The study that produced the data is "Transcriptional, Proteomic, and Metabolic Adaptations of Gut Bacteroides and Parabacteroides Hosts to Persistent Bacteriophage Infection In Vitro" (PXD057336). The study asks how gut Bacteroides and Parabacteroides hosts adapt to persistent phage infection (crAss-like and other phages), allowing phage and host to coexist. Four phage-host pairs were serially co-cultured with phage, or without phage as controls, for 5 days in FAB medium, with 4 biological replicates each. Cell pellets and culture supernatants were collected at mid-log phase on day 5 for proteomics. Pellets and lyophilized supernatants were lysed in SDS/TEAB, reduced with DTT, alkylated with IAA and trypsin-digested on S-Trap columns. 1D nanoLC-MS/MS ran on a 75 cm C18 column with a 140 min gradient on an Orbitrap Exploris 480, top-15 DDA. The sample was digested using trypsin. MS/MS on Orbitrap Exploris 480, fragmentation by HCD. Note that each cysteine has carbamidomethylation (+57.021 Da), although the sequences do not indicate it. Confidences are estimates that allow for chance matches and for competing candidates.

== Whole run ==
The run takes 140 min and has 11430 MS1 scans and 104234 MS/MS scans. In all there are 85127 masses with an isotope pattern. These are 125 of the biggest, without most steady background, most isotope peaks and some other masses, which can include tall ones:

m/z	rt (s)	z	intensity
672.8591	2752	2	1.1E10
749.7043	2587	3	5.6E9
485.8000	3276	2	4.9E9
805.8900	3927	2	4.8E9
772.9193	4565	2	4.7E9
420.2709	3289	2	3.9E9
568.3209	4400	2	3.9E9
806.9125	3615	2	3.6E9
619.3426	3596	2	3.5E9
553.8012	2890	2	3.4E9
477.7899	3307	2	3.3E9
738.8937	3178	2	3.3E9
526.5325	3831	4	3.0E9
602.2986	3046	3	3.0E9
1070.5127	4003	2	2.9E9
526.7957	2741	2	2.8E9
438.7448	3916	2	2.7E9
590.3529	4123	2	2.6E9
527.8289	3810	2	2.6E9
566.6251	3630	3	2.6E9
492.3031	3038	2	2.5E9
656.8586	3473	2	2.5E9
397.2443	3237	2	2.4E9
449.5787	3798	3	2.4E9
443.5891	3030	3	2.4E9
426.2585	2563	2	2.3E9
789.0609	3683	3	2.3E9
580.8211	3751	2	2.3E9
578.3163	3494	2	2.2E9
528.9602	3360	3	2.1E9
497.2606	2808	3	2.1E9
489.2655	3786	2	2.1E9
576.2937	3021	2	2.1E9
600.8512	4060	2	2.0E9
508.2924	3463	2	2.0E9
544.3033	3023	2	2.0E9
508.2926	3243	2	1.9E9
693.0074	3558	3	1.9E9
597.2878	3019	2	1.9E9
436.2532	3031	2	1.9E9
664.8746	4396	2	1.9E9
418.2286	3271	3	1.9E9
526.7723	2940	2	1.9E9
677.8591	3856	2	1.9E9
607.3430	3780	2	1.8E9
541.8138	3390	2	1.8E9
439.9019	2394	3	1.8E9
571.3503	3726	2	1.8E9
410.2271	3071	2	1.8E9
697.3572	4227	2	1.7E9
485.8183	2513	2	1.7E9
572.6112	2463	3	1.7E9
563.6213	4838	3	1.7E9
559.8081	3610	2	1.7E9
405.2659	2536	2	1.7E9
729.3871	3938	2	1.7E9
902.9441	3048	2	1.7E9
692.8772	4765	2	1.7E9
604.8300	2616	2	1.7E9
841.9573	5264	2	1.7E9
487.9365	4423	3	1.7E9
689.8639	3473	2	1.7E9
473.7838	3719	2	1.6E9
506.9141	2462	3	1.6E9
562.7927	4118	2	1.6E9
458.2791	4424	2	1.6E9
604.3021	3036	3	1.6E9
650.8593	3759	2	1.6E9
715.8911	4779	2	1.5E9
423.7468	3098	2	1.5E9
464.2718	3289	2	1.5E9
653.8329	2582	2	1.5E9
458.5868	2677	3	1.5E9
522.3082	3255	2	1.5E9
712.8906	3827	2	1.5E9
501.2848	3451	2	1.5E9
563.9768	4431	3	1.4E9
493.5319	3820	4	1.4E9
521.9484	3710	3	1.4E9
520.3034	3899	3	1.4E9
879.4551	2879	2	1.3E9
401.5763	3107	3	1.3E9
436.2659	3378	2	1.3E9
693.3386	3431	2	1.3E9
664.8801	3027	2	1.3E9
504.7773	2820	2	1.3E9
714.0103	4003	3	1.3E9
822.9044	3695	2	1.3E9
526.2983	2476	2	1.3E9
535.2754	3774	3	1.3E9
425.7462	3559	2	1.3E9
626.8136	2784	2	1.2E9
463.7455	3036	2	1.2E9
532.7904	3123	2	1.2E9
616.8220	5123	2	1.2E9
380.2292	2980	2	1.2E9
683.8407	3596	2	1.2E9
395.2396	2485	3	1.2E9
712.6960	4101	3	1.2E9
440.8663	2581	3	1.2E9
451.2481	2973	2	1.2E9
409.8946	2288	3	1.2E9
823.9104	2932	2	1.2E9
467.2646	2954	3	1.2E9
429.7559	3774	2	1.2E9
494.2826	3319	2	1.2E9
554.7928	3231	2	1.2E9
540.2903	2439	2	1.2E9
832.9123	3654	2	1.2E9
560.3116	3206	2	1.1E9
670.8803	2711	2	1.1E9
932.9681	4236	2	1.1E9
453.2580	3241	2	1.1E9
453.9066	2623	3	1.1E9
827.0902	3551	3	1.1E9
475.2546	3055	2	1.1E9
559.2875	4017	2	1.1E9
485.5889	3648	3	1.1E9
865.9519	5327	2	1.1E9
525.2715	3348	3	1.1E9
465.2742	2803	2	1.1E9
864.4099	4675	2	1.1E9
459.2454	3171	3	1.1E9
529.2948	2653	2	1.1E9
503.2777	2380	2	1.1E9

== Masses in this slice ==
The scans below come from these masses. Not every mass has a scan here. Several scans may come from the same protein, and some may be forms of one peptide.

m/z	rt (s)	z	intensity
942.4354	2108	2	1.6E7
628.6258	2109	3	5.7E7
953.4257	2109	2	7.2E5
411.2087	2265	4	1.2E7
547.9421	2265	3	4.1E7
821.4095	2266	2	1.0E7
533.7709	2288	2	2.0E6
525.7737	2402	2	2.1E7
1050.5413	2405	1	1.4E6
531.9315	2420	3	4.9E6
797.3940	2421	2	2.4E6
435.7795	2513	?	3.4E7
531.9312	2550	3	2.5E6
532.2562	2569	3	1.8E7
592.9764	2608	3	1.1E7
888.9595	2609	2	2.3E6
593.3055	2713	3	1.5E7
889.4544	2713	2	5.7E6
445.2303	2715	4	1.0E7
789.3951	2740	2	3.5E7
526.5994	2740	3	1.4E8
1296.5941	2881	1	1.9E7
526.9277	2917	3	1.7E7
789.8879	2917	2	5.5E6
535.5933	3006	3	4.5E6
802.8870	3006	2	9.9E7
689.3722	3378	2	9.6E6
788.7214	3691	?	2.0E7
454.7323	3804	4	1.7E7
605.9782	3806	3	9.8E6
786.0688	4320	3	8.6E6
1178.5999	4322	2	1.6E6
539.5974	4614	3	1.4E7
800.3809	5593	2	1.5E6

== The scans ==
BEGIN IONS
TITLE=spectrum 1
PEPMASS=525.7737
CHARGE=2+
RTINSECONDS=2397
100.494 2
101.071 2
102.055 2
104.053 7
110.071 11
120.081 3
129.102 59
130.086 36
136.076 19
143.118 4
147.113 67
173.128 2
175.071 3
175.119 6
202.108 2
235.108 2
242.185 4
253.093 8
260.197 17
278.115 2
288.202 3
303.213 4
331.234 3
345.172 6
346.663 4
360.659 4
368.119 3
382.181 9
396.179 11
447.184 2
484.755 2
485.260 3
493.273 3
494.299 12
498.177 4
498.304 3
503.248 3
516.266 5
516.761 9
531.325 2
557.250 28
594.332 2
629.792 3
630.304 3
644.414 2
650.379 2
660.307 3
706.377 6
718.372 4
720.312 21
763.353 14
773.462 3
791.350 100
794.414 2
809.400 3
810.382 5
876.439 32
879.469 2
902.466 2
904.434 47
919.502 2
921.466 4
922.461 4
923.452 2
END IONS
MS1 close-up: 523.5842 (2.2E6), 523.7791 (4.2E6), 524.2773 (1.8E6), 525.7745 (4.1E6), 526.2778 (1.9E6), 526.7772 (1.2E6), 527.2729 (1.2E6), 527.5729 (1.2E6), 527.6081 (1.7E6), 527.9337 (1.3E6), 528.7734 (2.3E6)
Assigned peaks: [(147.113, "y1"), (260.197, "y2"), (331.234, "y3"), (494.299, "y4"), (706.377, "y6"), (919.502, "y8"), (345.172, "b3"), (557.250, "b5"), (720.312, "b6"), (360.659, "b6++"), (791.350, "b7"), (396.179, "b7++"), (904.434, "b8"), (129.102, "y1-H2O"), (130.086, "y1-NH3"), (242.185, "y2-H2O"), (902.466, "y8-NH3"), (763.353, "a7"), (876.439, "a8"), (235.108, "int. YA"), (447.184, "int. PDYA"), (104.053, "M immonium"), (136.076, "Y immonium")]
Best candidate: MGRPDYAIK (confidence 0.99)

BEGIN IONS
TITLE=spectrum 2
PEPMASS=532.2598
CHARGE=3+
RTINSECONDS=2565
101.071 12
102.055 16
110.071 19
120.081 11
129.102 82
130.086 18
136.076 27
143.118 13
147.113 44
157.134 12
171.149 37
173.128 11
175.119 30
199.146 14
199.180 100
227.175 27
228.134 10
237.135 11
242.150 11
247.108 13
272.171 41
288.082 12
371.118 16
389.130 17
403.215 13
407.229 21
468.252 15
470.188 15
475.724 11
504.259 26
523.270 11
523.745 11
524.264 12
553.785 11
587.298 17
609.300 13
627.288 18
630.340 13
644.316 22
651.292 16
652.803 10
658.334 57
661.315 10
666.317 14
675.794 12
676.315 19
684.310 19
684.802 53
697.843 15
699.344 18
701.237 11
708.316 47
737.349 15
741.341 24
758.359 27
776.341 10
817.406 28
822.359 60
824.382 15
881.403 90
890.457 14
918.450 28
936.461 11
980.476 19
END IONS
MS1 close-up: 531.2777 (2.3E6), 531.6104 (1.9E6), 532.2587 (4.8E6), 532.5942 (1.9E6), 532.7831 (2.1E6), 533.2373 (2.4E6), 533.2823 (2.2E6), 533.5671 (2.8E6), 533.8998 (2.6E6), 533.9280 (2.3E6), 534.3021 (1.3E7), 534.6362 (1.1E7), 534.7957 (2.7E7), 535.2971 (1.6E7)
Assigned peaks: [(147.113, "y1"), (666.317, "y5"), (737.349, "y6"), (824.382, "y7"), (881.403, "y8"), (980.476, "y9"), (627.288, "y12++"), (684.802, "y13++"), (741.341, "y14++"), (227.175, "b2"), (129.102, "y1-H2O"), (130.086, "y1-NH3"), (817.406, "y8-CH4SO"), (652.803, "y13-CH4SO++"), (675.794, "y13-H2O++"), (199.180, "a2"), (288.082, "int. N(+0.98)GD"), (389.130, "int. N(+0.98)GDT"), (102.055, "E immonium")]
Best candidate: LLN(+0.98)GDTVGSAEDM(+15.99)KK (confidence 0.98)

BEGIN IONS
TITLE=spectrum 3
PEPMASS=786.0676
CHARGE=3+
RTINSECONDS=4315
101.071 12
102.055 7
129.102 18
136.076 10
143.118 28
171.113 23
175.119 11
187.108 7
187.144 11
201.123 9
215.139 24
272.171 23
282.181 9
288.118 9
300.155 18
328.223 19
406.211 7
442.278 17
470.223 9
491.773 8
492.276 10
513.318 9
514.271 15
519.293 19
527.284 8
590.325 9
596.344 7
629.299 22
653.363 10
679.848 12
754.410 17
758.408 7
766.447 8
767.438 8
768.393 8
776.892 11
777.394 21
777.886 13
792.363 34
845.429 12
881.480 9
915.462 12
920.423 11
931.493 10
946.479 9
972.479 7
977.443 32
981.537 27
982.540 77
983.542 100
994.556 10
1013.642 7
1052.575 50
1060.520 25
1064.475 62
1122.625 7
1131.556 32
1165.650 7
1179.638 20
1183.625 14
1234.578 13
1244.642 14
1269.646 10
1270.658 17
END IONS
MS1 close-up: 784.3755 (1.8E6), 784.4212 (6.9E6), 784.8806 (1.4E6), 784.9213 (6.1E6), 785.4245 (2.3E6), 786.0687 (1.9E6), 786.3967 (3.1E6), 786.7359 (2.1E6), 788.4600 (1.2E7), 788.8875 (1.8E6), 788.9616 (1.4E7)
Assigned peaks: [(175.119, "y1"), (272.171, "y2"), (514.271, "y4"), (629.299, "y5"), (792.363, "y6"), (920.423, "y7"), (977.443, "y8"), (1064.475, "y9"), (1234.578, "y11"), (915.462, "y16++"), (972.479, "y17++"), (171.113, "b2"), (300.155, "b3"), (527.284, "b5"), (881.480, "b8"), (994.556, "b9"), (1122.625, "b10"), (1179.638, "b11"), (590.325, "b11++"), (143.118, "a2"), (596.344, "int. PKEIQ"), (653.363, "int. PKEIQG"), (101.071, "Q immonium"), (102.055, "E immonium"), (136.076, "Y immonium")]
Best candidate: GLELNPKEIQGISGQYDNQPR (confidence 0.99)
Likely also present: TIIIANTSNMPVAAR/2 at m/z 786.43, with b2 215.139, b3 328.223, y5 513.318, y8 845.429, y9 946.479, y10 1060.520, y11 1131.556, y12 1244.642

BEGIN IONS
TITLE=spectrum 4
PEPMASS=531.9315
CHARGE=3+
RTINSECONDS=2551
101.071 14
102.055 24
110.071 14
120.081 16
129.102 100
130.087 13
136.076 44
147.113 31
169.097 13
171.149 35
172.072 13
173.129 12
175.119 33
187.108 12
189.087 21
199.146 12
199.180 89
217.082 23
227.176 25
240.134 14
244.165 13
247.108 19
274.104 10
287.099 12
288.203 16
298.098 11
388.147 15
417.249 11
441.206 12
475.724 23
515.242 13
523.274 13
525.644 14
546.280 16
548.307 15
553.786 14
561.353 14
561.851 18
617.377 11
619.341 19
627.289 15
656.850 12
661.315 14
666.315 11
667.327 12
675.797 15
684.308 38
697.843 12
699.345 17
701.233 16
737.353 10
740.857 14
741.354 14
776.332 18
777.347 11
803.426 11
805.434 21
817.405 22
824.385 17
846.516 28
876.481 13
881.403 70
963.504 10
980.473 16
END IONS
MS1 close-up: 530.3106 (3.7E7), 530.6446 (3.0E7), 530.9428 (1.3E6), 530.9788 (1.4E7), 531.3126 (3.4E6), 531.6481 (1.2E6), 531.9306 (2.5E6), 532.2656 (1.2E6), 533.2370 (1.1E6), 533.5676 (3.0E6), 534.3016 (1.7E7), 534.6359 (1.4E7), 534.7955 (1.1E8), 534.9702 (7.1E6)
Compared with scan 2, this peptide measures about 0.98 Da lighter. Shared peaks include scan 2's b2, y1, y5, y6, y7, y8, y9 and y12++. Shifted by that mass, divided by the ion's charge: scan 2's y13++ to 684.308, y14++ to 740.857.
Assigned peaks: [(147.113, "y1"), (666.315, "y5"), (737.353, "y6"), (824.385, "y7"), (881.403, "y8"), (441.206, "y8++"), (980.473, "y9"), (627.289, "y12++"), (684.308, "y13++"), (740.857, "y14++"), (227.176, "b2"), (129.102, "y1-H2O"), (130.087, "y1-NH3"), (817.405, "y8-CH4SO"), (675.797, "y13-NH3++"), (199.180, "a2"), (274.104, "int. GDT"), (287.099, "int. NGD"), (388.147, "int. NGDT"), (102.055, "E immonium"), (741.354, "y14++ 13C")]
Best candidate: LLNGDTVGSAEDM(+15.99)KK (confidence 0.99)

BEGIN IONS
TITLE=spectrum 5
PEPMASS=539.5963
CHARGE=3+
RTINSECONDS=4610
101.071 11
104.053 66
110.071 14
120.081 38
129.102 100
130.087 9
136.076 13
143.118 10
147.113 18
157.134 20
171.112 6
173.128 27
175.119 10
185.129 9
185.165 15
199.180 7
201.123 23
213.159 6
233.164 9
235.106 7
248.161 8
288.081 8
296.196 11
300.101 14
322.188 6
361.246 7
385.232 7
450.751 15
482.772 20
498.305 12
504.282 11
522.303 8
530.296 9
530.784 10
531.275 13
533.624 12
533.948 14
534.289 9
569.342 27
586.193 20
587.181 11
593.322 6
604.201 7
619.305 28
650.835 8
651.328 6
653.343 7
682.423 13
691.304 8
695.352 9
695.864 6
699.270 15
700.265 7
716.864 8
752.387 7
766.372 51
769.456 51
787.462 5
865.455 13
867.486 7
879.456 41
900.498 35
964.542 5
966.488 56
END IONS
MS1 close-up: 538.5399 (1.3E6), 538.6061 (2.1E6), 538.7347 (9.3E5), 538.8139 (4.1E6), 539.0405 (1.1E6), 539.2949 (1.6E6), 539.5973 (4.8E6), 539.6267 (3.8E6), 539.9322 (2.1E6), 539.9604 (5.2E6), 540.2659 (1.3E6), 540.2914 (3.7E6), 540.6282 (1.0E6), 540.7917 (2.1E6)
Assigned peaks: [(147.113, "y1"), (248.161, "y2"), (361.246, "y3"), (498.305, "y4"), (569.342, "y5"), (682.423, "y6"), (769.456, "y7"), (385.232, "y7++"), (900.498, "y8"), (450.751, "y8++"), (593.322, "y11++"), (650.835, "y12++"), (604.201, "b6"), (129.102, "y1-H2O"), (130.087, "y1-NH3"), (300.101, "b3-NH3"), (586.193, "b6-H2O"), (587.181, "b6-NH3"), (699.270, "b7-H2O"), (700.265, "b7-NH3"), (101.071, "a1"), (288.081, "int. DDG"), (322.188, "int. IAH"), (104.053, "M immonium"), (110.071, "H immonium")]
Best candidate: QGMDDGIMSIAHLTK (confidence 0.99)
Likely also present: ISLFDESIR/2 at m/z 540.29, with y1 175.119, b2 201.123, y4 504.282, y5 619.305, y6 766.372, y7 879.456, y8 966.488

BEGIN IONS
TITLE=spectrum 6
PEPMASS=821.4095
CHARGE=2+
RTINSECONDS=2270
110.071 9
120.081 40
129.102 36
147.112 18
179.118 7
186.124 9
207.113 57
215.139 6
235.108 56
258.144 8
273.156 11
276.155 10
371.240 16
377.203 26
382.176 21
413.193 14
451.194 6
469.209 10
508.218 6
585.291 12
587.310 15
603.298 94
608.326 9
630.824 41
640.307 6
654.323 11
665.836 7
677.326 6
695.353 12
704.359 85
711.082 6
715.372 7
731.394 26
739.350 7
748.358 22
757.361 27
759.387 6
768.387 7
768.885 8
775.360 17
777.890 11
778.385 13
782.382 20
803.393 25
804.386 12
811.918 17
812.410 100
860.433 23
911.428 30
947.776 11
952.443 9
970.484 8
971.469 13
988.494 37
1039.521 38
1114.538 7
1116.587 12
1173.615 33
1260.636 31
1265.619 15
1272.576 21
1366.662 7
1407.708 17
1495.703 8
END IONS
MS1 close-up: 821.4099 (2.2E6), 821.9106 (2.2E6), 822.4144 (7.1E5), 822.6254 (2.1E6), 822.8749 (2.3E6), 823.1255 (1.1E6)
Assigned peaks: [(147.112, "y1"), (276.155, "y2"), (377.203, "y3"), (603.298, "y5"), (731.394, "y6"), (860.433, "y7"), (988.494, "y8"), (1116.587, "y9"), (1173.615, "y10"), (587.310, "y10++"), (1260.636, "y11"), (630.824, "y11++"), (1407.708, "y12"), (704.359, "y12++"), (777.890, "y13++"), (235.108, "b2"), (382.176, "b3"), (469.209, "b4"), (654.323, "b6"), (782.382, "b7"), (911.428, "b8"), (1039.521, "b9"), (1265.619, "b11"), (1366.662, "b12"), (1495.703, "b13"), (748.358, "b13++"), (129.102, "y1-H2O"), (258.144, "y2-H2O"), (585.291, "y5-H2O"), (970.484, "y8-H2O"), (971.469, "y8-NH3"), (695.353, "y12-H2O++"), (768.885, "y13-H2O++"), (451.194, "b4-H2O"), (508.218, "b5-H2O"), (739.350, "b13-H2O++"), (207.113, "a2"), (812.410, "p-H2O++"), (186.124, "int. GK"), (273.156, "int. SGK"), (120.081, "F immonium"), (778.385, "y13++ 13C")]
Best candidate: SFFSGKQEKPETEK (confidence 0.99)

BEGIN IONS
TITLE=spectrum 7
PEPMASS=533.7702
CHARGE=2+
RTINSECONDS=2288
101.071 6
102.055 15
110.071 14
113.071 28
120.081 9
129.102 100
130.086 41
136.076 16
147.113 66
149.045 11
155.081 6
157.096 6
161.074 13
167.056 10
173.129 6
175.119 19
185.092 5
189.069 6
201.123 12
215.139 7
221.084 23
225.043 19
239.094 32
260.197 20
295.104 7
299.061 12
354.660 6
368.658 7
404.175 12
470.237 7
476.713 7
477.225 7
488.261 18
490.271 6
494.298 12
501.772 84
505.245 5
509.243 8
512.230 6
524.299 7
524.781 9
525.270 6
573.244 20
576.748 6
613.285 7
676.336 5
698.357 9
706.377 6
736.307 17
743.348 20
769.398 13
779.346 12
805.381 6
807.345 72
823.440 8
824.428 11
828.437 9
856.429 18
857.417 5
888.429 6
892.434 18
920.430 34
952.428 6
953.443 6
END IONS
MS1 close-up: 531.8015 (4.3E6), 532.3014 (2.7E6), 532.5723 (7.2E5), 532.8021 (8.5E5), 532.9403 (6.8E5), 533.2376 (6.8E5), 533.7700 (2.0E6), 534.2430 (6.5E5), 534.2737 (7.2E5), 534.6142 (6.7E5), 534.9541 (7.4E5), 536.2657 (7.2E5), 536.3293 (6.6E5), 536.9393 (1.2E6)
Compared with scan 1, this peptide measures about 15.99 Da heavier. Recurring here: scan 1's y1, y2, y4 and y6. Moved by the same mass, divided by the ion's charge: scan 1's b5 to 573.244, b6 to 736.307, b6++ to 368.658, b7 to 807.345, b7++ to 404.175.
Assigned peaks: [(147.113, "y1"), (260.197, "y2"), (494.298, "y4"), (706.377, "y6"), (573.244, "b5"), (736.307, "b6"), (368.658, "b6++"), (807.345, "b7"), (404.175, "b7++"), (920.430, "b8"), (129.102, "y1-H2O"), (130.086, "y1-NH3"), (509.243, "b5-CH4SO"), (743.348, "b7-CH4SO"), (856.429, "b8-CH4SO"), (779.346, "a7"), (892.434, "a8"), (501.772, "p-CH4SO++"), (136.076, "Y immonium")]
Best candidate: M(+15.99)GRPDYAIK (confidence 0.99)

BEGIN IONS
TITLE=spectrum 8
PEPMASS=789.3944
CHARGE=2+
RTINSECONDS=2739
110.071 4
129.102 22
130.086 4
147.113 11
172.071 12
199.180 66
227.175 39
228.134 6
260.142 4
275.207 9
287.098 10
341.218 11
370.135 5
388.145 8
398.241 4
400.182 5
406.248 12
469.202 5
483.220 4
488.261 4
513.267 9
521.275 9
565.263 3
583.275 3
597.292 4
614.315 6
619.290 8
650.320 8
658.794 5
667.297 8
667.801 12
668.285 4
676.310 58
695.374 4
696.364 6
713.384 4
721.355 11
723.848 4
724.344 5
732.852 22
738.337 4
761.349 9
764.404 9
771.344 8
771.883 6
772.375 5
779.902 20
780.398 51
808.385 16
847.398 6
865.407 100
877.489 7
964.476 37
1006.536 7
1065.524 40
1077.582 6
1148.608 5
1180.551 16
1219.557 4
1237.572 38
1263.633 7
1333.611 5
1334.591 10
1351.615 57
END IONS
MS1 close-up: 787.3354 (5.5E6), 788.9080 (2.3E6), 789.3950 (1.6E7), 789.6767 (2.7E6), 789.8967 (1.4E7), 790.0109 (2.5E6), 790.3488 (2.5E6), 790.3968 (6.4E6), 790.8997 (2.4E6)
Against scan 4, this peptide measures about 16.00 Da lighter. Recurring here: scan 4's b2 and y1. Shifted by that mass: scan 4's y5 to 650.320, y6 to 721.355, y7 to 808.385, y8 to 865.407, y9 to 964.476.
Assigned peaks: [(147.113, "y1"), (275.207, "y2"), (406.248, "y3"), (521.275, "y4"), (650.320, "y5"), (721.355, "y6"), (808.385, "y7"), (865.407, "y8"), (964.476, "y9"), (1065.524, "y10"), (1180.551, "y11"), (1237.572, "y12"), (619.290, "y12++"), (1351.615, "y13"), (676.310, "y13++"), (732.852, "y14++"), (227.175, "b2"), (341.218, "b3"), (398.241, "b4"), (513.267, "b5"), (614.315, "b6"), (713.384, "b7"), (129.102, "y1-H2O"), (130.086, "y1-NH3"), (847.398, "y8-H2O"), (1219.557, "y12-H2O"), (1333.611, "y13-H2O"), (1334.591, "y13-NH3"), (667.801, "y13-NH3++"), (723.848, "y14-H2O++"), (724.344, "y14-NH3++"), (597.292, "b6-NH3"), (695.374, "b7-H2O"), (199.180, "a2"), (172.071, "int. NG"), (228.134, "int. LN"), (260.142, "int. MK"), (287.098, "int. NGD"), (388.145, "int. NGDT"), (400.182, "int. LNGD")]
Best candidate: LLNGDTVGSAEDMKK (confidence 0.99)
Likely also present: QGKDAAEIYIQQGR/2 at m/z 788.91, with y6 764.404, y7 877.489, y8 1006.536, y10 1148.608, y11 1263.633

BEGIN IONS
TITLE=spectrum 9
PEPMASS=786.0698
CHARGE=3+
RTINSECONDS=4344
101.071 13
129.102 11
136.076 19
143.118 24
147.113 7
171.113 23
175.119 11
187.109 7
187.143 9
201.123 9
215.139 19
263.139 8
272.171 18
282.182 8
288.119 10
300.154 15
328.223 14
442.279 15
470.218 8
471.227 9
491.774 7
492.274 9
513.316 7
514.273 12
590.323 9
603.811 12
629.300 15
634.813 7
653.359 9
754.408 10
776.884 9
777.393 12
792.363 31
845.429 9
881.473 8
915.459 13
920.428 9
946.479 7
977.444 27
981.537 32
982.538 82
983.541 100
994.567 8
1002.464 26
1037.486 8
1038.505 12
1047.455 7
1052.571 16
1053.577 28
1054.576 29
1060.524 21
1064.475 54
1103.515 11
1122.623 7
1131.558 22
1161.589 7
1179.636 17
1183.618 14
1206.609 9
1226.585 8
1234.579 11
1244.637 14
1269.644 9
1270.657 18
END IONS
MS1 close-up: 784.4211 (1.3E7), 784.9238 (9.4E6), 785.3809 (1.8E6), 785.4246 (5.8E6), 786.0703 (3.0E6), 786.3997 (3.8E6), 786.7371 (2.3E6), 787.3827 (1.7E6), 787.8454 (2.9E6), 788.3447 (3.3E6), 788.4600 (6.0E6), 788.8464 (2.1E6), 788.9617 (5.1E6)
The same precursor as scan 3 and at about the same time. Shared peaks include scan 3's y4, y5, y6, y7, y8, y9, y11 and y16++.
Assigned peaks: [(175.119, "y1"), (272.171, "y2"), (514.273, "y4"), (629.300, "y5"), (792.363, "y6"), (920.428, "y7"), (977.444, "y8"), (1064.475, "y9"), (1234.579, "y11"), (915.459, "y16++"), (171.113, "b2"), (300.154, "b3"), (881.473, "b8"), (1122.623, "b10"), (1179.636, "b11"), (590.323, "b11++"), (1047.455, "y9-NH3"), (143.118, "a2"), (653.359, "int. PKEIQG"), (101.071, "Q immonium"), (136.076, "Y immonium")]
Best candidate: GLELNPKEIQGISGQYDNQPR (confidence 0.99)
Likely also present: TIIIANTSNMPVAAR/2 at m/z 786.43, with b2 215.139, b3 328.223, y5 513.316, y8 845.429, y9 946.479, y10 1060.524, y11 1131.558, y12 1244.637

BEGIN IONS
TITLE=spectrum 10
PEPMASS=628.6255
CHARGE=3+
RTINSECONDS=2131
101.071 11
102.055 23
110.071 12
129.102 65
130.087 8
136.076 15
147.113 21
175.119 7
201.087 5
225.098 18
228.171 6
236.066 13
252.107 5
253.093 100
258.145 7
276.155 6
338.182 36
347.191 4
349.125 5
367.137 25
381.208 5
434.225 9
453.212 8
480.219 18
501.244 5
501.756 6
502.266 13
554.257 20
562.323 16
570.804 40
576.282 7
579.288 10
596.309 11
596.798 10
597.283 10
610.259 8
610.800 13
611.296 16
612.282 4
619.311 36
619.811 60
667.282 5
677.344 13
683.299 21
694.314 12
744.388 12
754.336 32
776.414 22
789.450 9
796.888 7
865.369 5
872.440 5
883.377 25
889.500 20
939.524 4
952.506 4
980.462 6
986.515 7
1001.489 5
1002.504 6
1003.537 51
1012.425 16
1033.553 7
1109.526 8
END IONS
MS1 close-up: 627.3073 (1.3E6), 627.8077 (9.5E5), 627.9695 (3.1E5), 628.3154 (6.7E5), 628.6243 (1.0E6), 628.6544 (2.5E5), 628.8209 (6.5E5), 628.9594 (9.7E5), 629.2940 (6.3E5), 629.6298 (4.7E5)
Assigned peaks: [(175.119, "y1"), (338.182, "y2"), (453.212, "y3"), (554.257, "y4"), (683.299, "y5"), (754.336, "y6"), (883.377, "y7"), (1012.425, "y8"), (228.171, "b2"), (744.388, "b7"), (872.440, "b8"), (1001.489, "b9"), (501.244, "b9++"), (865.369, "y7-H2O"), (101.071, "Q immonium"), (102.055, "E immonium"), (136.076, "Y immonium")]
Best candidate: VKETTGQQEEAETDYR (confidence 0.99)

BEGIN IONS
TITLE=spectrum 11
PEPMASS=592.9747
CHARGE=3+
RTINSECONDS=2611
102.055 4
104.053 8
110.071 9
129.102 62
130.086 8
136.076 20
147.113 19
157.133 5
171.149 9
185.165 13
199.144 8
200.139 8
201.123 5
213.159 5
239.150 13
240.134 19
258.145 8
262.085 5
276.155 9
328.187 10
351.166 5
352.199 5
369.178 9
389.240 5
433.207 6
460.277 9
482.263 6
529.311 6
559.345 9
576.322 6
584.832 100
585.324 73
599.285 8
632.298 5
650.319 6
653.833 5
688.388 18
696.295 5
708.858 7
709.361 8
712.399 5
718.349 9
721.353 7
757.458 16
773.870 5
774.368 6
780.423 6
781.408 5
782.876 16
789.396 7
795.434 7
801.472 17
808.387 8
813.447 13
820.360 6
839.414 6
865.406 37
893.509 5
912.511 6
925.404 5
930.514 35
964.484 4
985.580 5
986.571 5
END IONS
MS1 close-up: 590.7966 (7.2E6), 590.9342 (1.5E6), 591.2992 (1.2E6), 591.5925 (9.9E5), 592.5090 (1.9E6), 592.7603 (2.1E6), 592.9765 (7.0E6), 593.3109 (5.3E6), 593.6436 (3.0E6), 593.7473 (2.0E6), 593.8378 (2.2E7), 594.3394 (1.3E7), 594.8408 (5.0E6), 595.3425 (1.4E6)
Relative to scan 8, this peptide measures about 199.13 Da heavier. Recurring here: that scan's y1, y5, y6, y7, y8 and y9. Shifted by that mass: that scan's b5 to 712.399 (b7 here), b6 to 813.447 (b8 here), b7 to 912.511 (b9 here).
Assigned peaks: [(147.113, "y1"), (650.319, "y5"), (721.353, "y6"), (808.387, "y7"), (865.406, "y8"), (433.207, "y8++"), (964.484, "y9"), (789.396, "y15++"), (200.139, "b2"), (712.399, "b7"), (813.447, "b8"), (912.511, "b9"), (129.102, "y1-H2O"), (130.086, "y1-NH3"), (795.434, "b8-H2O"), (102.055, "E immonium"), (104.053, "M immonium")]
Best candidate: AKLLNGDTVGSAEDMKK (confidence 0.99)
Likely also present: QKEIEVAIEK/2 at m/z 593.84, with y2 276.155, y3 389.240, y4 460.277, y5 559.345, y6 688.388, y7 801.472, y8 930.514

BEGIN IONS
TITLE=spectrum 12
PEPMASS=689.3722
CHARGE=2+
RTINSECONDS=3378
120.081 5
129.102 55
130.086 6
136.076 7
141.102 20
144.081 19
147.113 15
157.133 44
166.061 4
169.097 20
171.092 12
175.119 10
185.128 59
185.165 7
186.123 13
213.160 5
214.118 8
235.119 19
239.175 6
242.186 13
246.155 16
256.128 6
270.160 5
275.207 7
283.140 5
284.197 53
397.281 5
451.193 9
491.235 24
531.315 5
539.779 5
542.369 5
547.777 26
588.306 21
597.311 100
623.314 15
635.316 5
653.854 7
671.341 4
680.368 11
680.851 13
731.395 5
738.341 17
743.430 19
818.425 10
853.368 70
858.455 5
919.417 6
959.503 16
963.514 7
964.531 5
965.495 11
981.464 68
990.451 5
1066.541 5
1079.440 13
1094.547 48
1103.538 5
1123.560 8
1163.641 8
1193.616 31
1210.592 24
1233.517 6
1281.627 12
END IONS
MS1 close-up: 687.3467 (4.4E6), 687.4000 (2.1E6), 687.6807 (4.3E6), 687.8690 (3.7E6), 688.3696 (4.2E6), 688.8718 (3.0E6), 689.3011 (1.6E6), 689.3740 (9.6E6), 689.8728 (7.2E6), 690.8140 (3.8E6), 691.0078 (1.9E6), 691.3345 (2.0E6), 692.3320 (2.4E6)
Assigned peaks: [(175.119, "y1"), (246.155, "y2"), (623.314, "y5"), (738.341, "y6"), (853.368, "y7"), (981.464, "y8"), (491.235, "y8++"), (1094.547, "y9"), (547.777, "y9++"), (1193.616, "y10"), (597.311, "y10++"), (653.854, "y11++"), (185.128, "b2"), (284.197, "b3"), (397.281, "b4"), (588.306, "y10-H2O++"), (157.133, "a2"), (680.368, "p-H2O++"), (185.165, "int. IV-CO"), (213.160, "int. IV"), (242.186, "int. LK"), (120.081, "F immonium")]
Best candidate: AIVLKDDFTEAR (confidence 0.99)

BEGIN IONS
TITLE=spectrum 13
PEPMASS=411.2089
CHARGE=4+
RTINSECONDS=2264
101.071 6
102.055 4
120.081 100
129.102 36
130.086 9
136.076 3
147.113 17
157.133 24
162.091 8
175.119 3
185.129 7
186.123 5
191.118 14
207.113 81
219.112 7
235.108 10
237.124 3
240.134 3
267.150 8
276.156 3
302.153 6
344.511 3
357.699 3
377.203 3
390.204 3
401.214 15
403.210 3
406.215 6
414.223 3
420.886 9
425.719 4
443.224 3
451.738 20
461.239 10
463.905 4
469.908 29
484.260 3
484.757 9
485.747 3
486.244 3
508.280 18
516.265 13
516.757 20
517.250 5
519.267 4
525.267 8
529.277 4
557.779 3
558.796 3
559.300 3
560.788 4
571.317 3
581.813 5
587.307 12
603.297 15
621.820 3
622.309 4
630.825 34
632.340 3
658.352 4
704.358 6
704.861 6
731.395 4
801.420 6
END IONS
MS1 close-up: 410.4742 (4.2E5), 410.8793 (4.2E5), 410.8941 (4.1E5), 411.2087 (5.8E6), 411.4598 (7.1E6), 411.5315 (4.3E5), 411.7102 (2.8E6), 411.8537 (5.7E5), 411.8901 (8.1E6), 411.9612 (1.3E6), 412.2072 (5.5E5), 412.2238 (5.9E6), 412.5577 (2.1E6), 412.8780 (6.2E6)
Same neutral mass as scan 6, in a different charge state and at about the same time. Recurring here: that scan's y1, y2, y3, y5, y6, y10++, y11++ and y12++.
Assigned peaks: [(147.113, "y1"), (276.156, "y2"), (377.203, "y3"), (603.297, "y5"), (302.153, "y5++"), (731.395, "y6"), (558.796, "y9++"), (587.307, "y10++"), (630.825, "y11++"), (420.886, "y11+++"), (704.358, "y12++"), (469.908, "y12+++"), (235.108, "b2"), (129.102, "y1-H2O"), (130.086, "y1-NH3"), (485.747, "y8-H2O++"), (621.820, "y11-H2O++"), (622.309, "y11-NH3++"), (207.113, "a2"), (186.123, "int. GK"), (401.214, "int. SGKQ"), (443.224, "int. GKQE"), (101.071, "Q immonium"), (102.055, "E immonium"), (120.081, "F immonium"), (559.300, "y9++ 13C"), (704.861, "y12++ 13C")]
Best candidate: SFFSGKQEKPETEK (confidence 0.99)

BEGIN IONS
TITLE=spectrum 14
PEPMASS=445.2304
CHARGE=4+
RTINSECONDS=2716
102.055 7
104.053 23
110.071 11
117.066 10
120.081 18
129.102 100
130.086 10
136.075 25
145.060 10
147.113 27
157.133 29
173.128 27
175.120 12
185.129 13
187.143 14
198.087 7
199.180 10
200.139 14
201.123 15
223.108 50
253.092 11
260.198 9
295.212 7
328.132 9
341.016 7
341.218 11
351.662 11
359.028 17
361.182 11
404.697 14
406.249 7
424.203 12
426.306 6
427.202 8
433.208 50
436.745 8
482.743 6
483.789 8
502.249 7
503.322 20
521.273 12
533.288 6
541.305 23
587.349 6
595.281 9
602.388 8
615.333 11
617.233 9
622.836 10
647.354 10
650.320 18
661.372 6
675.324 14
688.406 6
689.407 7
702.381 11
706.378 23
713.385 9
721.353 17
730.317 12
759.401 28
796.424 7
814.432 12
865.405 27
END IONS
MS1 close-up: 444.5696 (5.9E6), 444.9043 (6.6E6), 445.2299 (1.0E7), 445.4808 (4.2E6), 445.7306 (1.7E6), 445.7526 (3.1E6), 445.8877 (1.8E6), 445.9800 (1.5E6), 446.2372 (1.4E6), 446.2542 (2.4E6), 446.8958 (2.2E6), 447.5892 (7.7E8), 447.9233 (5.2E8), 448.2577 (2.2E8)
Compared with scan 11, this peptide measures about 0.99 Da heavier. Shared peaks include scan 11's b2, y1, y5, y6, y8 and y8++. Moved by the same mass: scan 11's b7 to 713.385, b8 to 814.432.
Assigned peaks: [(147.113, "y1"), (406.249, "y3"), (521.273, "y4"), (650.320, "y5"), (721.353, "y6"), (361.182, "y6++"), (404.697, "y7++"), (865.405, "y8"), (433.208, "y8++"), (482.743, "y9++"), (200.139, "b2"), (426.306, "b4"), (713.385, "b7"), (814.432, "b8"), (129.102, "y1-H2O"), (130.086, "y1-NH3"), (424.203, "y8-H2O++"), (295.212, "b3-H2O"), (796.424, "b8-H2O"), (102.055, "E immonium"), (104.053, "M immonium")]
Best candidate: AKLLN(+0.98)GDTVGSAEDMKK (confidence 0.90)

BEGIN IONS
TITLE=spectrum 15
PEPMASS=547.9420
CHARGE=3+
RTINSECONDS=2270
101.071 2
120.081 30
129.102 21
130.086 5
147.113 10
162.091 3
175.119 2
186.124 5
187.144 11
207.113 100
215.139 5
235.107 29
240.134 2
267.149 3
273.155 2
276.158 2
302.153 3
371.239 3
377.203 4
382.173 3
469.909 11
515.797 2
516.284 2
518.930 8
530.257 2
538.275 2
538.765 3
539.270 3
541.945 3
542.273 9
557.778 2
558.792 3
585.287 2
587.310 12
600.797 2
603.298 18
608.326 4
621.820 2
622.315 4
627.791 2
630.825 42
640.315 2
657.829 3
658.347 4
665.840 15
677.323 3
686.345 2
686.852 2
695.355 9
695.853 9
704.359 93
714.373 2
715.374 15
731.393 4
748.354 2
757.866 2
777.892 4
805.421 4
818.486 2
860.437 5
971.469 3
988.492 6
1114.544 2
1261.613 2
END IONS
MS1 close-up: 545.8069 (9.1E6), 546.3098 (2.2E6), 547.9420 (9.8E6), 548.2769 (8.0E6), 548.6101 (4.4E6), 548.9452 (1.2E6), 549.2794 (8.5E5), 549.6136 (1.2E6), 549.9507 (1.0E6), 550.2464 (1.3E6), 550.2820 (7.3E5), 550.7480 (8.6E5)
The same neutral mass as scan 6, in a different charge state and at about the same time. The peaks in common include that scan's y5, y6, y7, y8, y10++, y11++, y12++ and y13++.
Assigned peaks: [(147.113, "y1"), (276.158, "y2"), (377.203, "y3"), (603.298, "y5"), (302.153, "y5++"), (731.393, "y6"), (860.437, "y7"), (988.492, "y8"), (587.310, "y10++"), (630.825, "y11++"), (704.359, "y12++"), (469.909, "y12+++"), (777.892, "y13++"), (518.930, "y13+++"), (235.107, "b2"), (382.173, "b3"), (748.354, "b13++"), (129.102, "y1-H2O"), (130.086, "y1-NH3"), (585.287, "y5-H2O"), (714.373, "y6-NH3"), (971.469, "y8-NH3"), (621.820, "y11-H2O++"), (622.315, "y11-NH3++"), (695.355, "y12-H2O++"), (695.853, "y12-NH3++"), (207.113, "a2"), (186.124, "int. GK"), (273.155, "int. SGK"), (101.071, "Q immonium"), (120.081, "F immonium")]
Best candidate: SFFSGKQEKPETEK (confidence 0.99)

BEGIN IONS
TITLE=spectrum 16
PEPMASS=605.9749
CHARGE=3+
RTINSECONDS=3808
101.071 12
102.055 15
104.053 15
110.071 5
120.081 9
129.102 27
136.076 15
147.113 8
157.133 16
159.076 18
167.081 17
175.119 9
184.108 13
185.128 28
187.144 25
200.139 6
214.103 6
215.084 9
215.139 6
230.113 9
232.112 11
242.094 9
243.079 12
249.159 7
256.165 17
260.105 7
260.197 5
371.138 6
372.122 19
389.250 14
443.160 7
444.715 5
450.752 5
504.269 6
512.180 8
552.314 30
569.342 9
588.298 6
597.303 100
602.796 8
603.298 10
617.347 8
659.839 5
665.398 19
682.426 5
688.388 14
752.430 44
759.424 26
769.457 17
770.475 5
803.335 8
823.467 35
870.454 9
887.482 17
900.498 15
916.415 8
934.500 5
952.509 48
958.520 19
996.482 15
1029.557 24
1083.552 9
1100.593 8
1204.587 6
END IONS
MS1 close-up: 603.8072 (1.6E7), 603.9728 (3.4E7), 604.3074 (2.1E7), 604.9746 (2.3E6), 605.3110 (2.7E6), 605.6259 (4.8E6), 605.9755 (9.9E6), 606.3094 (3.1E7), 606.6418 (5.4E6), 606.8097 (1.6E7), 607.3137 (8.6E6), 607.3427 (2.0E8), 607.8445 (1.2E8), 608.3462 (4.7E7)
Compared with scan 5, this peptide measures about 199.14 Da heavier. Shared peaks include that scan's y1, y5, y6, y7, y8 and y8++. Moved by the same mass: scan 5's b6 to 803.335 (b8 here).
Assigned peaks: [(147.113, "y1"), (569.342, "y5"), (682.426, "y6"), (769.457, "y7"), (900.498, "y8"), (450.752, "y8++"), (200.139, "b2"), (803.335, "b8"), (916.415, "b9"), (129.102, "y1-H2O"), (552.314, "y5-NH3"), (665.398, "y6-NH3"), (752.430, "y7-NH3"), (184.108, "b4-H2O++"), (101.071, "Q immonium"), (104.053, "M immonium"), (110.071, "H immonium")]
Best candidate: AKQGMDDGIMSIAHLTK (confidence 0.90)
Likely also present: QMEASLYTLR/2 at m/z 606.31, with y1 175.119, b2 260.105, y3 389.250, y7 823.467, y8 952.509, y9 1083.552

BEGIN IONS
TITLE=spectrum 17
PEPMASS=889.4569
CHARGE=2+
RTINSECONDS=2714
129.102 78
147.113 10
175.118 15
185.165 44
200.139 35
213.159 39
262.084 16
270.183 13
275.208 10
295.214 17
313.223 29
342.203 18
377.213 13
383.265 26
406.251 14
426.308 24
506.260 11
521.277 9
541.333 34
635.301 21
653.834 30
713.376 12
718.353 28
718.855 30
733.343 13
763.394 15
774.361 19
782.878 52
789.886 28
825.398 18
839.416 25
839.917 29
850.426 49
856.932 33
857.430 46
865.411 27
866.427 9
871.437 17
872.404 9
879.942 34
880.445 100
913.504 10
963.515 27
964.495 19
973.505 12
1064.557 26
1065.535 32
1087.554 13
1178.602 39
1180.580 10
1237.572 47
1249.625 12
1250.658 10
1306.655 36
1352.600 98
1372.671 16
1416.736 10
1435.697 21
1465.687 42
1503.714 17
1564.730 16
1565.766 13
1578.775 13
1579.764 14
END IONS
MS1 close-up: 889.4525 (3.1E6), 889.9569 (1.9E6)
The same neutral mass as scan 14, at another charge and at about the same time. Shared peaks include scan 14's b2, b4, b7, y1, y3, y4 and y8.
Assigned peaks: [(147.113, "y1"), (275.208, "y2"), (406.251, "y3"), (521.277, "y4"), (865.411, "y8"), (964.495, "y9"), (1065.535, "y10"), (1237.572, "y12"), (1352.600, "y13"), (1465.687, "y14"), (733.343, "y14++"), (1578.775, "y15"), (789.886, "y15++"), (200.139, "b2"), (313.223, "b3"), (426.308, "b4"), (541.333, "b5"), (713.376, "b7"), (913.504, "b9"), (1372.671, "b14"), (1503.714, "b15"), (129.102, "y1-H2O"), (295.214, "b3-H2O"), (880.445, "p-H2O++"), (342.203, "int. LLN(+0.98)")]
Best candidate: AKLLN(+0.98)GDTVGSAEDMKK (confidence 0.99)

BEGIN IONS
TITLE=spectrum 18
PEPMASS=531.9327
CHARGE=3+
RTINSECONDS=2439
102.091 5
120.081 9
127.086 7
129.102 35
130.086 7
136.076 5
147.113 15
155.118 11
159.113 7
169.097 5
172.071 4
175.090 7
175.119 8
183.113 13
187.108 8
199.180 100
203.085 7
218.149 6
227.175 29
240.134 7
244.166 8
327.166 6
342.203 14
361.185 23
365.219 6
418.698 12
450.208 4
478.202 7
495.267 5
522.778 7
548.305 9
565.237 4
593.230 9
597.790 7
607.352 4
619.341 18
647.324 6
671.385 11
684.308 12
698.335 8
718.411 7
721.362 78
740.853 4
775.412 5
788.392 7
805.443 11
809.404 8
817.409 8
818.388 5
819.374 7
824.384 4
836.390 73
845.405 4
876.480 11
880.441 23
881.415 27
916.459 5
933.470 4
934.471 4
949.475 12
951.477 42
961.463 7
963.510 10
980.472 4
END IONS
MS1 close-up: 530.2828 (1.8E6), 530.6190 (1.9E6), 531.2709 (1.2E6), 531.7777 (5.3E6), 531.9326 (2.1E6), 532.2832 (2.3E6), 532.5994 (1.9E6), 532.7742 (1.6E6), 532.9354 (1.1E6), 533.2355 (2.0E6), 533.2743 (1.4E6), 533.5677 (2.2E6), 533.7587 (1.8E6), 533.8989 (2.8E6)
Same precursor as scan 4, but 2 min earlier. The peaks in common include scan 4's b2, y1, y7, y9, y13++ and y14++.
Assigned peaks: [(147.113, "y1"), (824.384, "y7"), (980.472, "y9"), (684.308, "y13++"), (740.853, "y14++"), (227.175, "b2"), (129.102, "y1-H2O"), (130.086, "y1-NH3"), (817.409, "y8-CH4SO"), (199.180, "a2")]
Best candidate: LLNGDTVGSAEDM(+15.99)KK (confidence 0.90)
Likely also present: VSASVAGSGSIK/2 at m/z 531.79, with b2 187.108, y6 548.305, y7 619.341, y8 718.411, y9 805.443, y10 876.480, y11 963.510

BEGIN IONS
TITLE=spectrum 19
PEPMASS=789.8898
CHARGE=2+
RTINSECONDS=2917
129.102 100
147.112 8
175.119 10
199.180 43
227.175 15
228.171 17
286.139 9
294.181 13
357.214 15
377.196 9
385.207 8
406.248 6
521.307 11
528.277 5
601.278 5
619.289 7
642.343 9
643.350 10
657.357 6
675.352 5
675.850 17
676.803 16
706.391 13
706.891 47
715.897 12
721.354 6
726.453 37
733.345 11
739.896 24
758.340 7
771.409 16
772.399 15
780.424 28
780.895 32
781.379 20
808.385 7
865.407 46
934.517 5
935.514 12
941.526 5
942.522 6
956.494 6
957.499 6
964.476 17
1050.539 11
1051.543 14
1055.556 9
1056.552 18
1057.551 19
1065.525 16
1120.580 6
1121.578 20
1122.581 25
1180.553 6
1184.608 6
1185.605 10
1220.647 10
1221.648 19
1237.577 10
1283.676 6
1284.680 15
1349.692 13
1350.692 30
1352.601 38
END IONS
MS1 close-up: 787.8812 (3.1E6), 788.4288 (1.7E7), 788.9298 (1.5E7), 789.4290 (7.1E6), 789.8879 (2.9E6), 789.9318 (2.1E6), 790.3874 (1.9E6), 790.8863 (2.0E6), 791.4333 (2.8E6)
Compared with scan 8, the neutral mass is about 0.99 Da heavier. Shared peaks include that scan's y6, y7, y8, y9, y10, y11, y12 and y12++. Shifted by that mass, divided by the ion's charge: that scan's y13 to 1352.601, y13++ to 676.803, y14++ to 733.345.
Assigned peaks: [(147.112, "y1"), (406.248, "y3"), (721.354, "y6"), (808.385, "y7"), (865.407, "y8"), (964.476, "y9"), (1065.525, "y10"), (1180.553, "y11"), (1237.577, "y12"), (619.289, "y12++"), (1352.601, "y13"), (676.803, "y13++"), (733.345, "y14++"), (227.175, "b2"), (129.102, "y1-H2O"), (199.180, "a2"), (781.379, "p-NH3++"), (286.139, "int. LN(+0.98)G")]
Best candidate: LLN(+0.98)GDTVGSAEDMKK (confidence 0.99)

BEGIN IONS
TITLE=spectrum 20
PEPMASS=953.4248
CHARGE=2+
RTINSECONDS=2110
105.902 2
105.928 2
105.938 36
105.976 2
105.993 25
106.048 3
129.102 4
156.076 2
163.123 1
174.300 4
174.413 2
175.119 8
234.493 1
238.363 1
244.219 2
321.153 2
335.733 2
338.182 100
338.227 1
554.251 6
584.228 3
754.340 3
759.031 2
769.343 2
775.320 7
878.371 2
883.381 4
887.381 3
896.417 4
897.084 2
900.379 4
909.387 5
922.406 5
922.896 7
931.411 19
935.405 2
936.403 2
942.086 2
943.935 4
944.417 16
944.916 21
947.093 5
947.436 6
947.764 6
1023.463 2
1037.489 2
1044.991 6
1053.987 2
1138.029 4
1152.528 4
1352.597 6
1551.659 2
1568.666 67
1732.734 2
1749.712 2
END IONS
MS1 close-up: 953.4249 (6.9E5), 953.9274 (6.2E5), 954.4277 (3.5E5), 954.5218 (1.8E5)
Assigned peaks: [(175.119, "y1"), (338.182, "y2"), (554.251, "y4"), (754.340, "y6"), (883.381, "y7"), (1023.463, "b9"), (1152.528, "b10"), (1352.597, "b12"), (1568.666, "b14"), (321.153, "y2-NH3"), (1551.659, "b14-NH3"), (944.417, "p-H2O++"), (944.916, "p-NH3++")]
Best candidate: VKETTGQQEEAETDYR and a sodium ion in place of a proton (+21.982 Da), position not fixed by the fragments (confidence 0.35)

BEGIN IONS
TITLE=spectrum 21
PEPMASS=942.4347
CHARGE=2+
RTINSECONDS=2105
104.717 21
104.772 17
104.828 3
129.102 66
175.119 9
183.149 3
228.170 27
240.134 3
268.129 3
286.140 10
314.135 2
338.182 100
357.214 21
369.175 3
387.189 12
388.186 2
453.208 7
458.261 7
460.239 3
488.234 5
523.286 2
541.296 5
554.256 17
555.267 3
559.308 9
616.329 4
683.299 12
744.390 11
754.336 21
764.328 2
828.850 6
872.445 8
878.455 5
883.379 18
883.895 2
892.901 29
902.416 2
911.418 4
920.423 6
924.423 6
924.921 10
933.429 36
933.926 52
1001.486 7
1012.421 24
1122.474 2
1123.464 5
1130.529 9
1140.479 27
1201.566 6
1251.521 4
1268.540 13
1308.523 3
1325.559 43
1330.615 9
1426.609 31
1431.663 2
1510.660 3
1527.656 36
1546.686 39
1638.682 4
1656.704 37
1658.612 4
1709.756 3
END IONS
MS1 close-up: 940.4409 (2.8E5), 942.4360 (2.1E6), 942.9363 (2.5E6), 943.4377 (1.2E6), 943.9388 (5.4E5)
Same neutral mass as scan 10, in a different charge state and at about the same time. The peaks in common include that scan's y1, y2, y3, y4, y5, y6, y7 and y8.
Assigned peaks: [(175.119, "y1"), (338.182, "y2"), (453.208, "y3"), (554.256, "y4"), (683.299, "y5"), (754.336, "y6"), (883.379, "y7"), (1012.421, "y8"), (1140.479, "y9"), (1268.540, "y10"), (1325.559, "y11"), (1426.609, "y12"), (1527.656, "y13"), (764.328, "y13++"), (1656.704, "y14"), (828.850, "y14++"), (892.901, "y15++"), (228.170, "b2"), (357.214, "b3"), (458.261, "b4"), (559.308, "b5"), (616.329, "b6"), (744.390, "b7"), (872.445, "b8"), (1001.486, "b9"), (1130.529, "b10"), (1201.566, "b11"), (1330.615, "b12"), (1431.663, "b13"), (1546.686, "b14"), (1709.756, "b15"), (1122.474, "y9-H2O"), (1251.521, "y10-NH3"), (1308.523, "y11-NH3"), (1638.682, "y14-H2O"), (883.895, "y15-H2O++"), (541.296, "b5-H2O"), (933.429, "p-H2O++"), (933.926, "p-NH3++"), (460.239, "int. KETT")]
Best candidate: VKETTGQQEEAETDYR (confidence 0.99)

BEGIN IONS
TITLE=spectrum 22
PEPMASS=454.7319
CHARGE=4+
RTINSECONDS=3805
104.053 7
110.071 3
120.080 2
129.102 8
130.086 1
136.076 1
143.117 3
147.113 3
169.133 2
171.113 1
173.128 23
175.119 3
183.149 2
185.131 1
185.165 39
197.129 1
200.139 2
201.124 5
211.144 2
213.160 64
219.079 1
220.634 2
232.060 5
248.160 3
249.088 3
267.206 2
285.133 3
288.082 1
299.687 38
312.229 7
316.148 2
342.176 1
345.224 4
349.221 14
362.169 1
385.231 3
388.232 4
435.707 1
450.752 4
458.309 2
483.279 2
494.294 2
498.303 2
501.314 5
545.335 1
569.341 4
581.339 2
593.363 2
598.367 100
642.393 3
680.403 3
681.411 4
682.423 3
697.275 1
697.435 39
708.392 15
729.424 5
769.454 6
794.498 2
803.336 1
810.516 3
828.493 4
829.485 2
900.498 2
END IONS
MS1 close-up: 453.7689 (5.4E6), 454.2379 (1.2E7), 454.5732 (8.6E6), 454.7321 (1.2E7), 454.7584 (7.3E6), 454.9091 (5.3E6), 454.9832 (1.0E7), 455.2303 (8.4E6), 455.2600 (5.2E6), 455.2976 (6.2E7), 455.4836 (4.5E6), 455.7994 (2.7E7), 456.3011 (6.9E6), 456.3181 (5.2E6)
The same neutral mass as scan 16, in a different charge state and at about the same time. Recurring here: scan 16's b2, b8, y1, y5, y6, y7, y8 and y8++.
Assigned peaks: [(147.113, "y1"), (248.160, "y2"), (498.303, "y4"), (569.341, "y5"), (682.423, "y6"), (769.454, "y7"), (385.231, "y7++"), (900.498, "y8"), (450.752, "y8++"), (200.139, "b2"), (316.148, "b6++"), (803.336, "b8"), (129.102, "y1-H2O"), (130.086, "y1-NH3"), (104.053, "M immonium"), (110.071, "H immonium")]
Best candidate: AKQGMDDGIMSIAHLTK (confidence 0.90)
Likely also present: VIVPLVNR/2 at m/z 455.30, with y1 175.119, b2 213.160, b3 312.229, y3 388.232, y4 501.314, y5 598.367, y6 697.435, y7 810.516

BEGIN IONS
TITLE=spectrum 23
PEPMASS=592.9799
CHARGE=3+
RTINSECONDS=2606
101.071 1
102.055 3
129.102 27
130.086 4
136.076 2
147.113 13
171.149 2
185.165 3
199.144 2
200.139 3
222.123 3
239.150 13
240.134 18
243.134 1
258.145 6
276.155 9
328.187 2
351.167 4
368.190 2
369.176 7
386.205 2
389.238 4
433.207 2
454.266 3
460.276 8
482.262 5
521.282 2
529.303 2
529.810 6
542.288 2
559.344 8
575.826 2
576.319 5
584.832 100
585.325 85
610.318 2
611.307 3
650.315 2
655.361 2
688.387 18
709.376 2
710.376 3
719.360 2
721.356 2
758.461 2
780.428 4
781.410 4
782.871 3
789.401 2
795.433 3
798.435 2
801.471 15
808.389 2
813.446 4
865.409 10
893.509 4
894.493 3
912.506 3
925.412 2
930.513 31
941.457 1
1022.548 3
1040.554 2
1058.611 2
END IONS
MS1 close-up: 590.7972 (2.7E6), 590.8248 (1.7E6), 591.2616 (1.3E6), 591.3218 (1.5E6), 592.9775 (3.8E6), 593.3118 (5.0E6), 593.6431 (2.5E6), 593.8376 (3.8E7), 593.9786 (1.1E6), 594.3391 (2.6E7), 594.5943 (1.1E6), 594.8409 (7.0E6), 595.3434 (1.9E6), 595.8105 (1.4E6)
Same precursor as scan 11 and at about the same time. Recurring here: scan 11's b9, y1, y5, y6, y7, y8, y8++ and y15++.
Assigned peaks: [(147.113, "y1"), (521.282, "y4"), (650.315, "y5"), (721.356, "y6"), (808.389, "y7"), (865.409, "y8"), (433.207, "y8++"), (789.401, "y15++"), (200.139, "b2"), (813.446, "b8"), (912.506, "b9"), (129.102, "y1-H2O"), (130.086, "y1-NH3"), (795.433, "b8-H2O"), (894.493, "b9-H2O"), (102.055, "E immonium")]
Best candidate: AKLLNGDTVGSAEDMKK (confidence 0.90)
Likely also present: QKEIEVAIEK/2 at m/z 593.84, with y2 276.155, b3 386.205, y3 389.238, y4 460.276, y5 559.344, y6 688.387, b7 798.435, y7 801.471, y8 930.513, y9 1058.611

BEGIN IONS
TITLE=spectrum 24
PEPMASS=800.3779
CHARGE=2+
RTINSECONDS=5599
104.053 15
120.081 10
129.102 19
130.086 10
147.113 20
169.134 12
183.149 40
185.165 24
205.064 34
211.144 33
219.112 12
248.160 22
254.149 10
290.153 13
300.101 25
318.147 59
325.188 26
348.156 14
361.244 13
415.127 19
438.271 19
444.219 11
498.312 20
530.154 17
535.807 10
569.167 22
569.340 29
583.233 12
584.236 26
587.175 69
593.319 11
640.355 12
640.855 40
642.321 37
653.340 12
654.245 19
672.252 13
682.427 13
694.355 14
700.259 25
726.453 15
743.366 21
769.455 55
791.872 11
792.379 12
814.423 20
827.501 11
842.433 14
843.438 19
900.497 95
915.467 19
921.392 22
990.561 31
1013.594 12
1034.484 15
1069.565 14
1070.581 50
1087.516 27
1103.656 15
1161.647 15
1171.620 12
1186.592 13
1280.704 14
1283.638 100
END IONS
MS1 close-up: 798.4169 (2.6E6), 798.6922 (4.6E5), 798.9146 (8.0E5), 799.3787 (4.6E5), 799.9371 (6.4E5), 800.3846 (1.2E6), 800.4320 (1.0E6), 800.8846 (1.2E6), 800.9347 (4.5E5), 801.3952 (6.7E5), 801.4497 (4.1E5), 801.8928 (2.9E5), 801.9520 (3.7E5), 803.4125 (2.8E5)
Compared with scan 5, this peptide measures about 17.03 Da lighter. The peaks in common include scan 5's y1, y2, y3, y5, y6, y7, y8 and y11++. Shifted by that mass: that scan's b6 to 587.175.
Assigned peaks: [(147.113, "y1"), (248.160, "y2"), (361.244, "y3"), (569.340, "y5"), (682.427, "y6"), (769.455, "y7"), (900.497, "y8"), (535.807, "y10++"), (593.319, "y11++"), (300.101, "b3"), (415.127, "b4"), (530.154, "b5"), (587.175, "b6"), (700.259, "b7"), (129.102, "y1-H2O"), (130.086, "y1-NH3"), (1283.638, "y12-NH3"), (642.321, "y12-NH3++"), (569.167, "b6-H2O"), (791.872, "p-NH3++"), (104.053, "M immonium"), (792.379, "p-NH3++ 13C")]
Best candidate: (-17.03)-QGMDDGIMSIAHLTK (confidence 0.99)

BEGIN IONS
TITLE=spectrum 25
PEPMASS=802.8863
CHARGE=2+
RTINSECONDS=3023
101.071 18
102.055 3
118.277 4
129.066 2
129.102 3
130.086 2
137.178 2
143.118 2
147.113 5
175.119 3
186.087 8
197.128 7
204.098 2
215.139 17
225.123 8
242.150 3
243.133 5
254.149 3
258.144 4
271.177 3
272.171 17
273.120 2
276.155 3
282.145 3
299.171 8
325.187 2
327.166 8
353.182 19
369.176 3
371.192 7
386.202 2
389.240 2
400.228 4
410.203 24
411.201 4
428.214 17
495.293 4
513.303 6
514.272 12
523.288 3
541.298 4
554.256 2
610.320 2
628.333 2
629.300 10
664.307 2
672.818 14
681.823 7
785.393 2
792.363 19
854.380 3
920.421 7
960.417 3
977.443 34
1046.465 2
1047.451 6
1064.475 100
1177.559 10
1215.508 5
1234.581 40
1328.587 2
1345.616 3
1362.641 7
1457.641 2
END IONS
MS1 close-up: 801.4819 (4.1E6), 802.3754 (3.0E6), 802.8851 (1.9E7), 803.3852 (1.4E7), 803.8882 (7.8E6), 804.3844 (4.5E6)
Against scan 3, the neutral mass is about 751.42 Da lighter. Recurring here: that scan's y2, y4, y5, y6, y7, y8, y9 and y11. Moved by the same mass: that scan's b9 to 243.133 (b2 here), b10 to 371.192 (b3 here), b11 to 428.214 (b4 here).
Assigned peaks: [(175.119, "y1"), (272.171, "y2"), (400.228, "y3"), (514.272, "y4"), (629.300, "y5"), (792.363, "y6"), (920.421, "y7"), (977.443, "y8"), (1064.475, "y9"), (1177.559, "y10"), (1234.581, "y11"), (1362.641, "y12"), (681.823, "y12++"), (243.133, "b2"), (371.192, "b3"), (428.214, "b4"), (541.298, "b5"), (628.333, "b6"), (960.417, "y8-NH3"), (1046.465, "y9-H2O"), (1047.451, "y9-NH3"), (1345.616, "y12-NH3"), (672.818, "y12-H2O++"), (225.123, "b2-H2O"), (353.182, "b3-H2O"), (410.203, "b4-H2O"), (523.288, "b5-H2O"), (610.320, "b6-H2O"), (102.055, "a1"), (215.139, "a2"), (513.303, "a5"), (186.087, "int. QG"), (242.150, "int. IQ"), (258.144, "int. GIS"), (273.120, "int. SGQ"), (299.171, "int. IQG"), (386.202, "int. QGIS"), (101.071, "Q immonium")]
Best candidate: EIQGISGQYDNQPR (confidence 0.99)

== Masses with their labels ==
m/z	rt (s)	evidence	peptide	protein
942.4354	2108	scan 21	VKETTGQQEEAETDYR	Tetratricopeptide repeat protein (A0A415MWJ1)
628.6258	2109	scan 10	VKETTGQQEEAETDYR	Tetratricopeptide repeat protein (A0A415MWJ1)
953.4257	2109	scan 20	VKETTGQQEEAETDYR with a sodium ion in place of a proton (+21.982 Da) (unlocalised) (only a guess)	Tetratricopeptide repeat protein (A0A415MWJ1), if the peptide is right
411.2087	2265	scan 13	SFFSGKQEKPETEK	Tetratricopeptide repeat protein (A0A415MWJ1)
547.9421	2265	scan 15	SFFSGKQEKPETEK	Tetratricopeptide repeat protein (A0A415MWJ1)
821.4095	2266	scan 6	SFFSGKQEKPETEK	Tetratricopeptide repeat protein (A0A415MWJ1)
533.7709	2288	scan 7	M(+15.99)GRPDYAIK	Tetratricopeptide repeat protein (A0A415MWJ1)
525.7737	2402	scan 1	MGRPDYAIK	Tetratricopeptide repeat protein (A0A415MWJ1)
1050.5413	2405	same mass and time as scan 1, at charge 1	MGRPDYAIK	Tetratricopeptide repeat protein (A0A415MWJ1)
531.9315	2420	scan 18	LLNGDTVGSAEDM(+15.99)KK	Tetratricopeptide repeat protein (A0A415MWJ1)
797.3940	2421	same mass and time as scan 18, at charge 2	LLNGDTVGSAEDM(+15.99)KK	Tetratricopeptide repeat protein (A0A415MWJ1)
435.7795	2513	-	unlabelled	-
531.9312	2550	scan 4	LLNGDTVGSAEDM(+15.99)KK	Tetratricopeptide repeat protein (A0A415MWJ1)
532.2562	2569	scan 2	LLN(+0.98)GDTVGSAEDM(+15.99)KK	Tetratricopeptide repeat protein (A0A415MWJ1)
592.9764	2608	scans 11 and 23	AKLLNGDTVGSAEDMKK	Tetratricopeptide repeat protein (A0A415MWJ1)
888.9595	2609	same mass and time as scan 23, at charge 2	AKLLNGDTVGSAEDMKK	Tetratricopeptide repeat protein (A0A415MWJ1)
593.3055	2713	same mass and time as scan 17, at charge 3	AKLLN(+0.98)GDTVGSAEDMKK	Tetratricopeptide repeat protein (A0A415MWJ1)
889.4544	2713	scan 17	AKLLN(+0.98)GDTVGSAEDMKK	Tetratricopeptide repeat protein (A0A415MWJ1)
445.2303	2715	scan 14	AKLLN(+0.98)GDTVGSAEDMKK	Tetratricopeptide repeat protein (A0A415MWJ1)
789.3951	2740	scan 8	LLNGDTVGSAEDMKK	Tetratricopeptide repeat protein (A0A415MWJ1)
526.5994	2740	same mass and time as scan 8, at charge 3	LLNGDTVGSAEDMKK	Tetratricopeptide repeat protein (A0A415MWJ1)
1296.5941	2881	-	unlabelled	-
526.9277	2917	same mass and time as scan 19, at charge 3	LLN(+0.98)GDTVGSAEDMKK	Tetratricopeptide repeat protein (A0A415MWJ1)
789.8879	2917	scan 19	LLN(+0.98)GDTVGSAEDMKK	Tetratricopeptide repeat protein (A0A415MWJ1)
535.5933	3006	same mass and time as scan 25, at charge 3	EIQGISGQYDNQPR	Tetratricopeptide repeat protein (A0A415MWJ1)
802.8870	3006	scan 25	EIQGISGQYDNQPR	Tetratricopeptide repeat protein (A0A415MWJ1)
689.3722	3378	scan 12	AIVLKDDFTEAR	Tetratricopeptide repeat protein (A0A415MWJ1)
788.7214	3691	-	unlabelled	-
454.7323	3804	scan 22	AKQGMDDGIMSIAHLTK	Tetratricopeptide repeat protein (A0A415MWJ1)
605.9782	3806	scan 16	AKQGMDDGIMSIAHLTK	Tetratricopeptide repeat protein (A0A415MWJ1)
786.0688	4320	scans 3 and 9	GLELNPKEIQGISGQYDNQPR	Tetratricopeptide repeat protein (A0A415MWJ1)
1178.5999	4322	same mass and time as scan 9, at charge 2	GLELNPKEIQGISGQYDNQPR	Tetratricopeptide repeat protein (A0A415MWJ1)
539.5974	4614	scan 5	QGMDDGIMSIAHLTK	Tetratricopeptide repeat protein (A0A415MWJ1)
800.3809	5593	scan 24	(-17.03)-QGMDDGIMSIAHLTK	Tetratricopeptide repeat protein (A0A415MWJ1)

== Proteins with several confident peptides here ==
- Scans 1, 2, 3, 4, 5, 6, 7, 8, 9, 10, 11, 12, 13, 14, 15, 16, 17, 18, 19, 21, 22, 23, 24 and 25: 10 peptides of Tetratricopeptide repeat protein (DWZ95_21905, A0A415MWJ1, Bacteroides intestinalis). These scans cover residues 6-19, 40-48, 137-165, 205-220 and 273-310 of its 317 residues. Scan 20 may belong here too.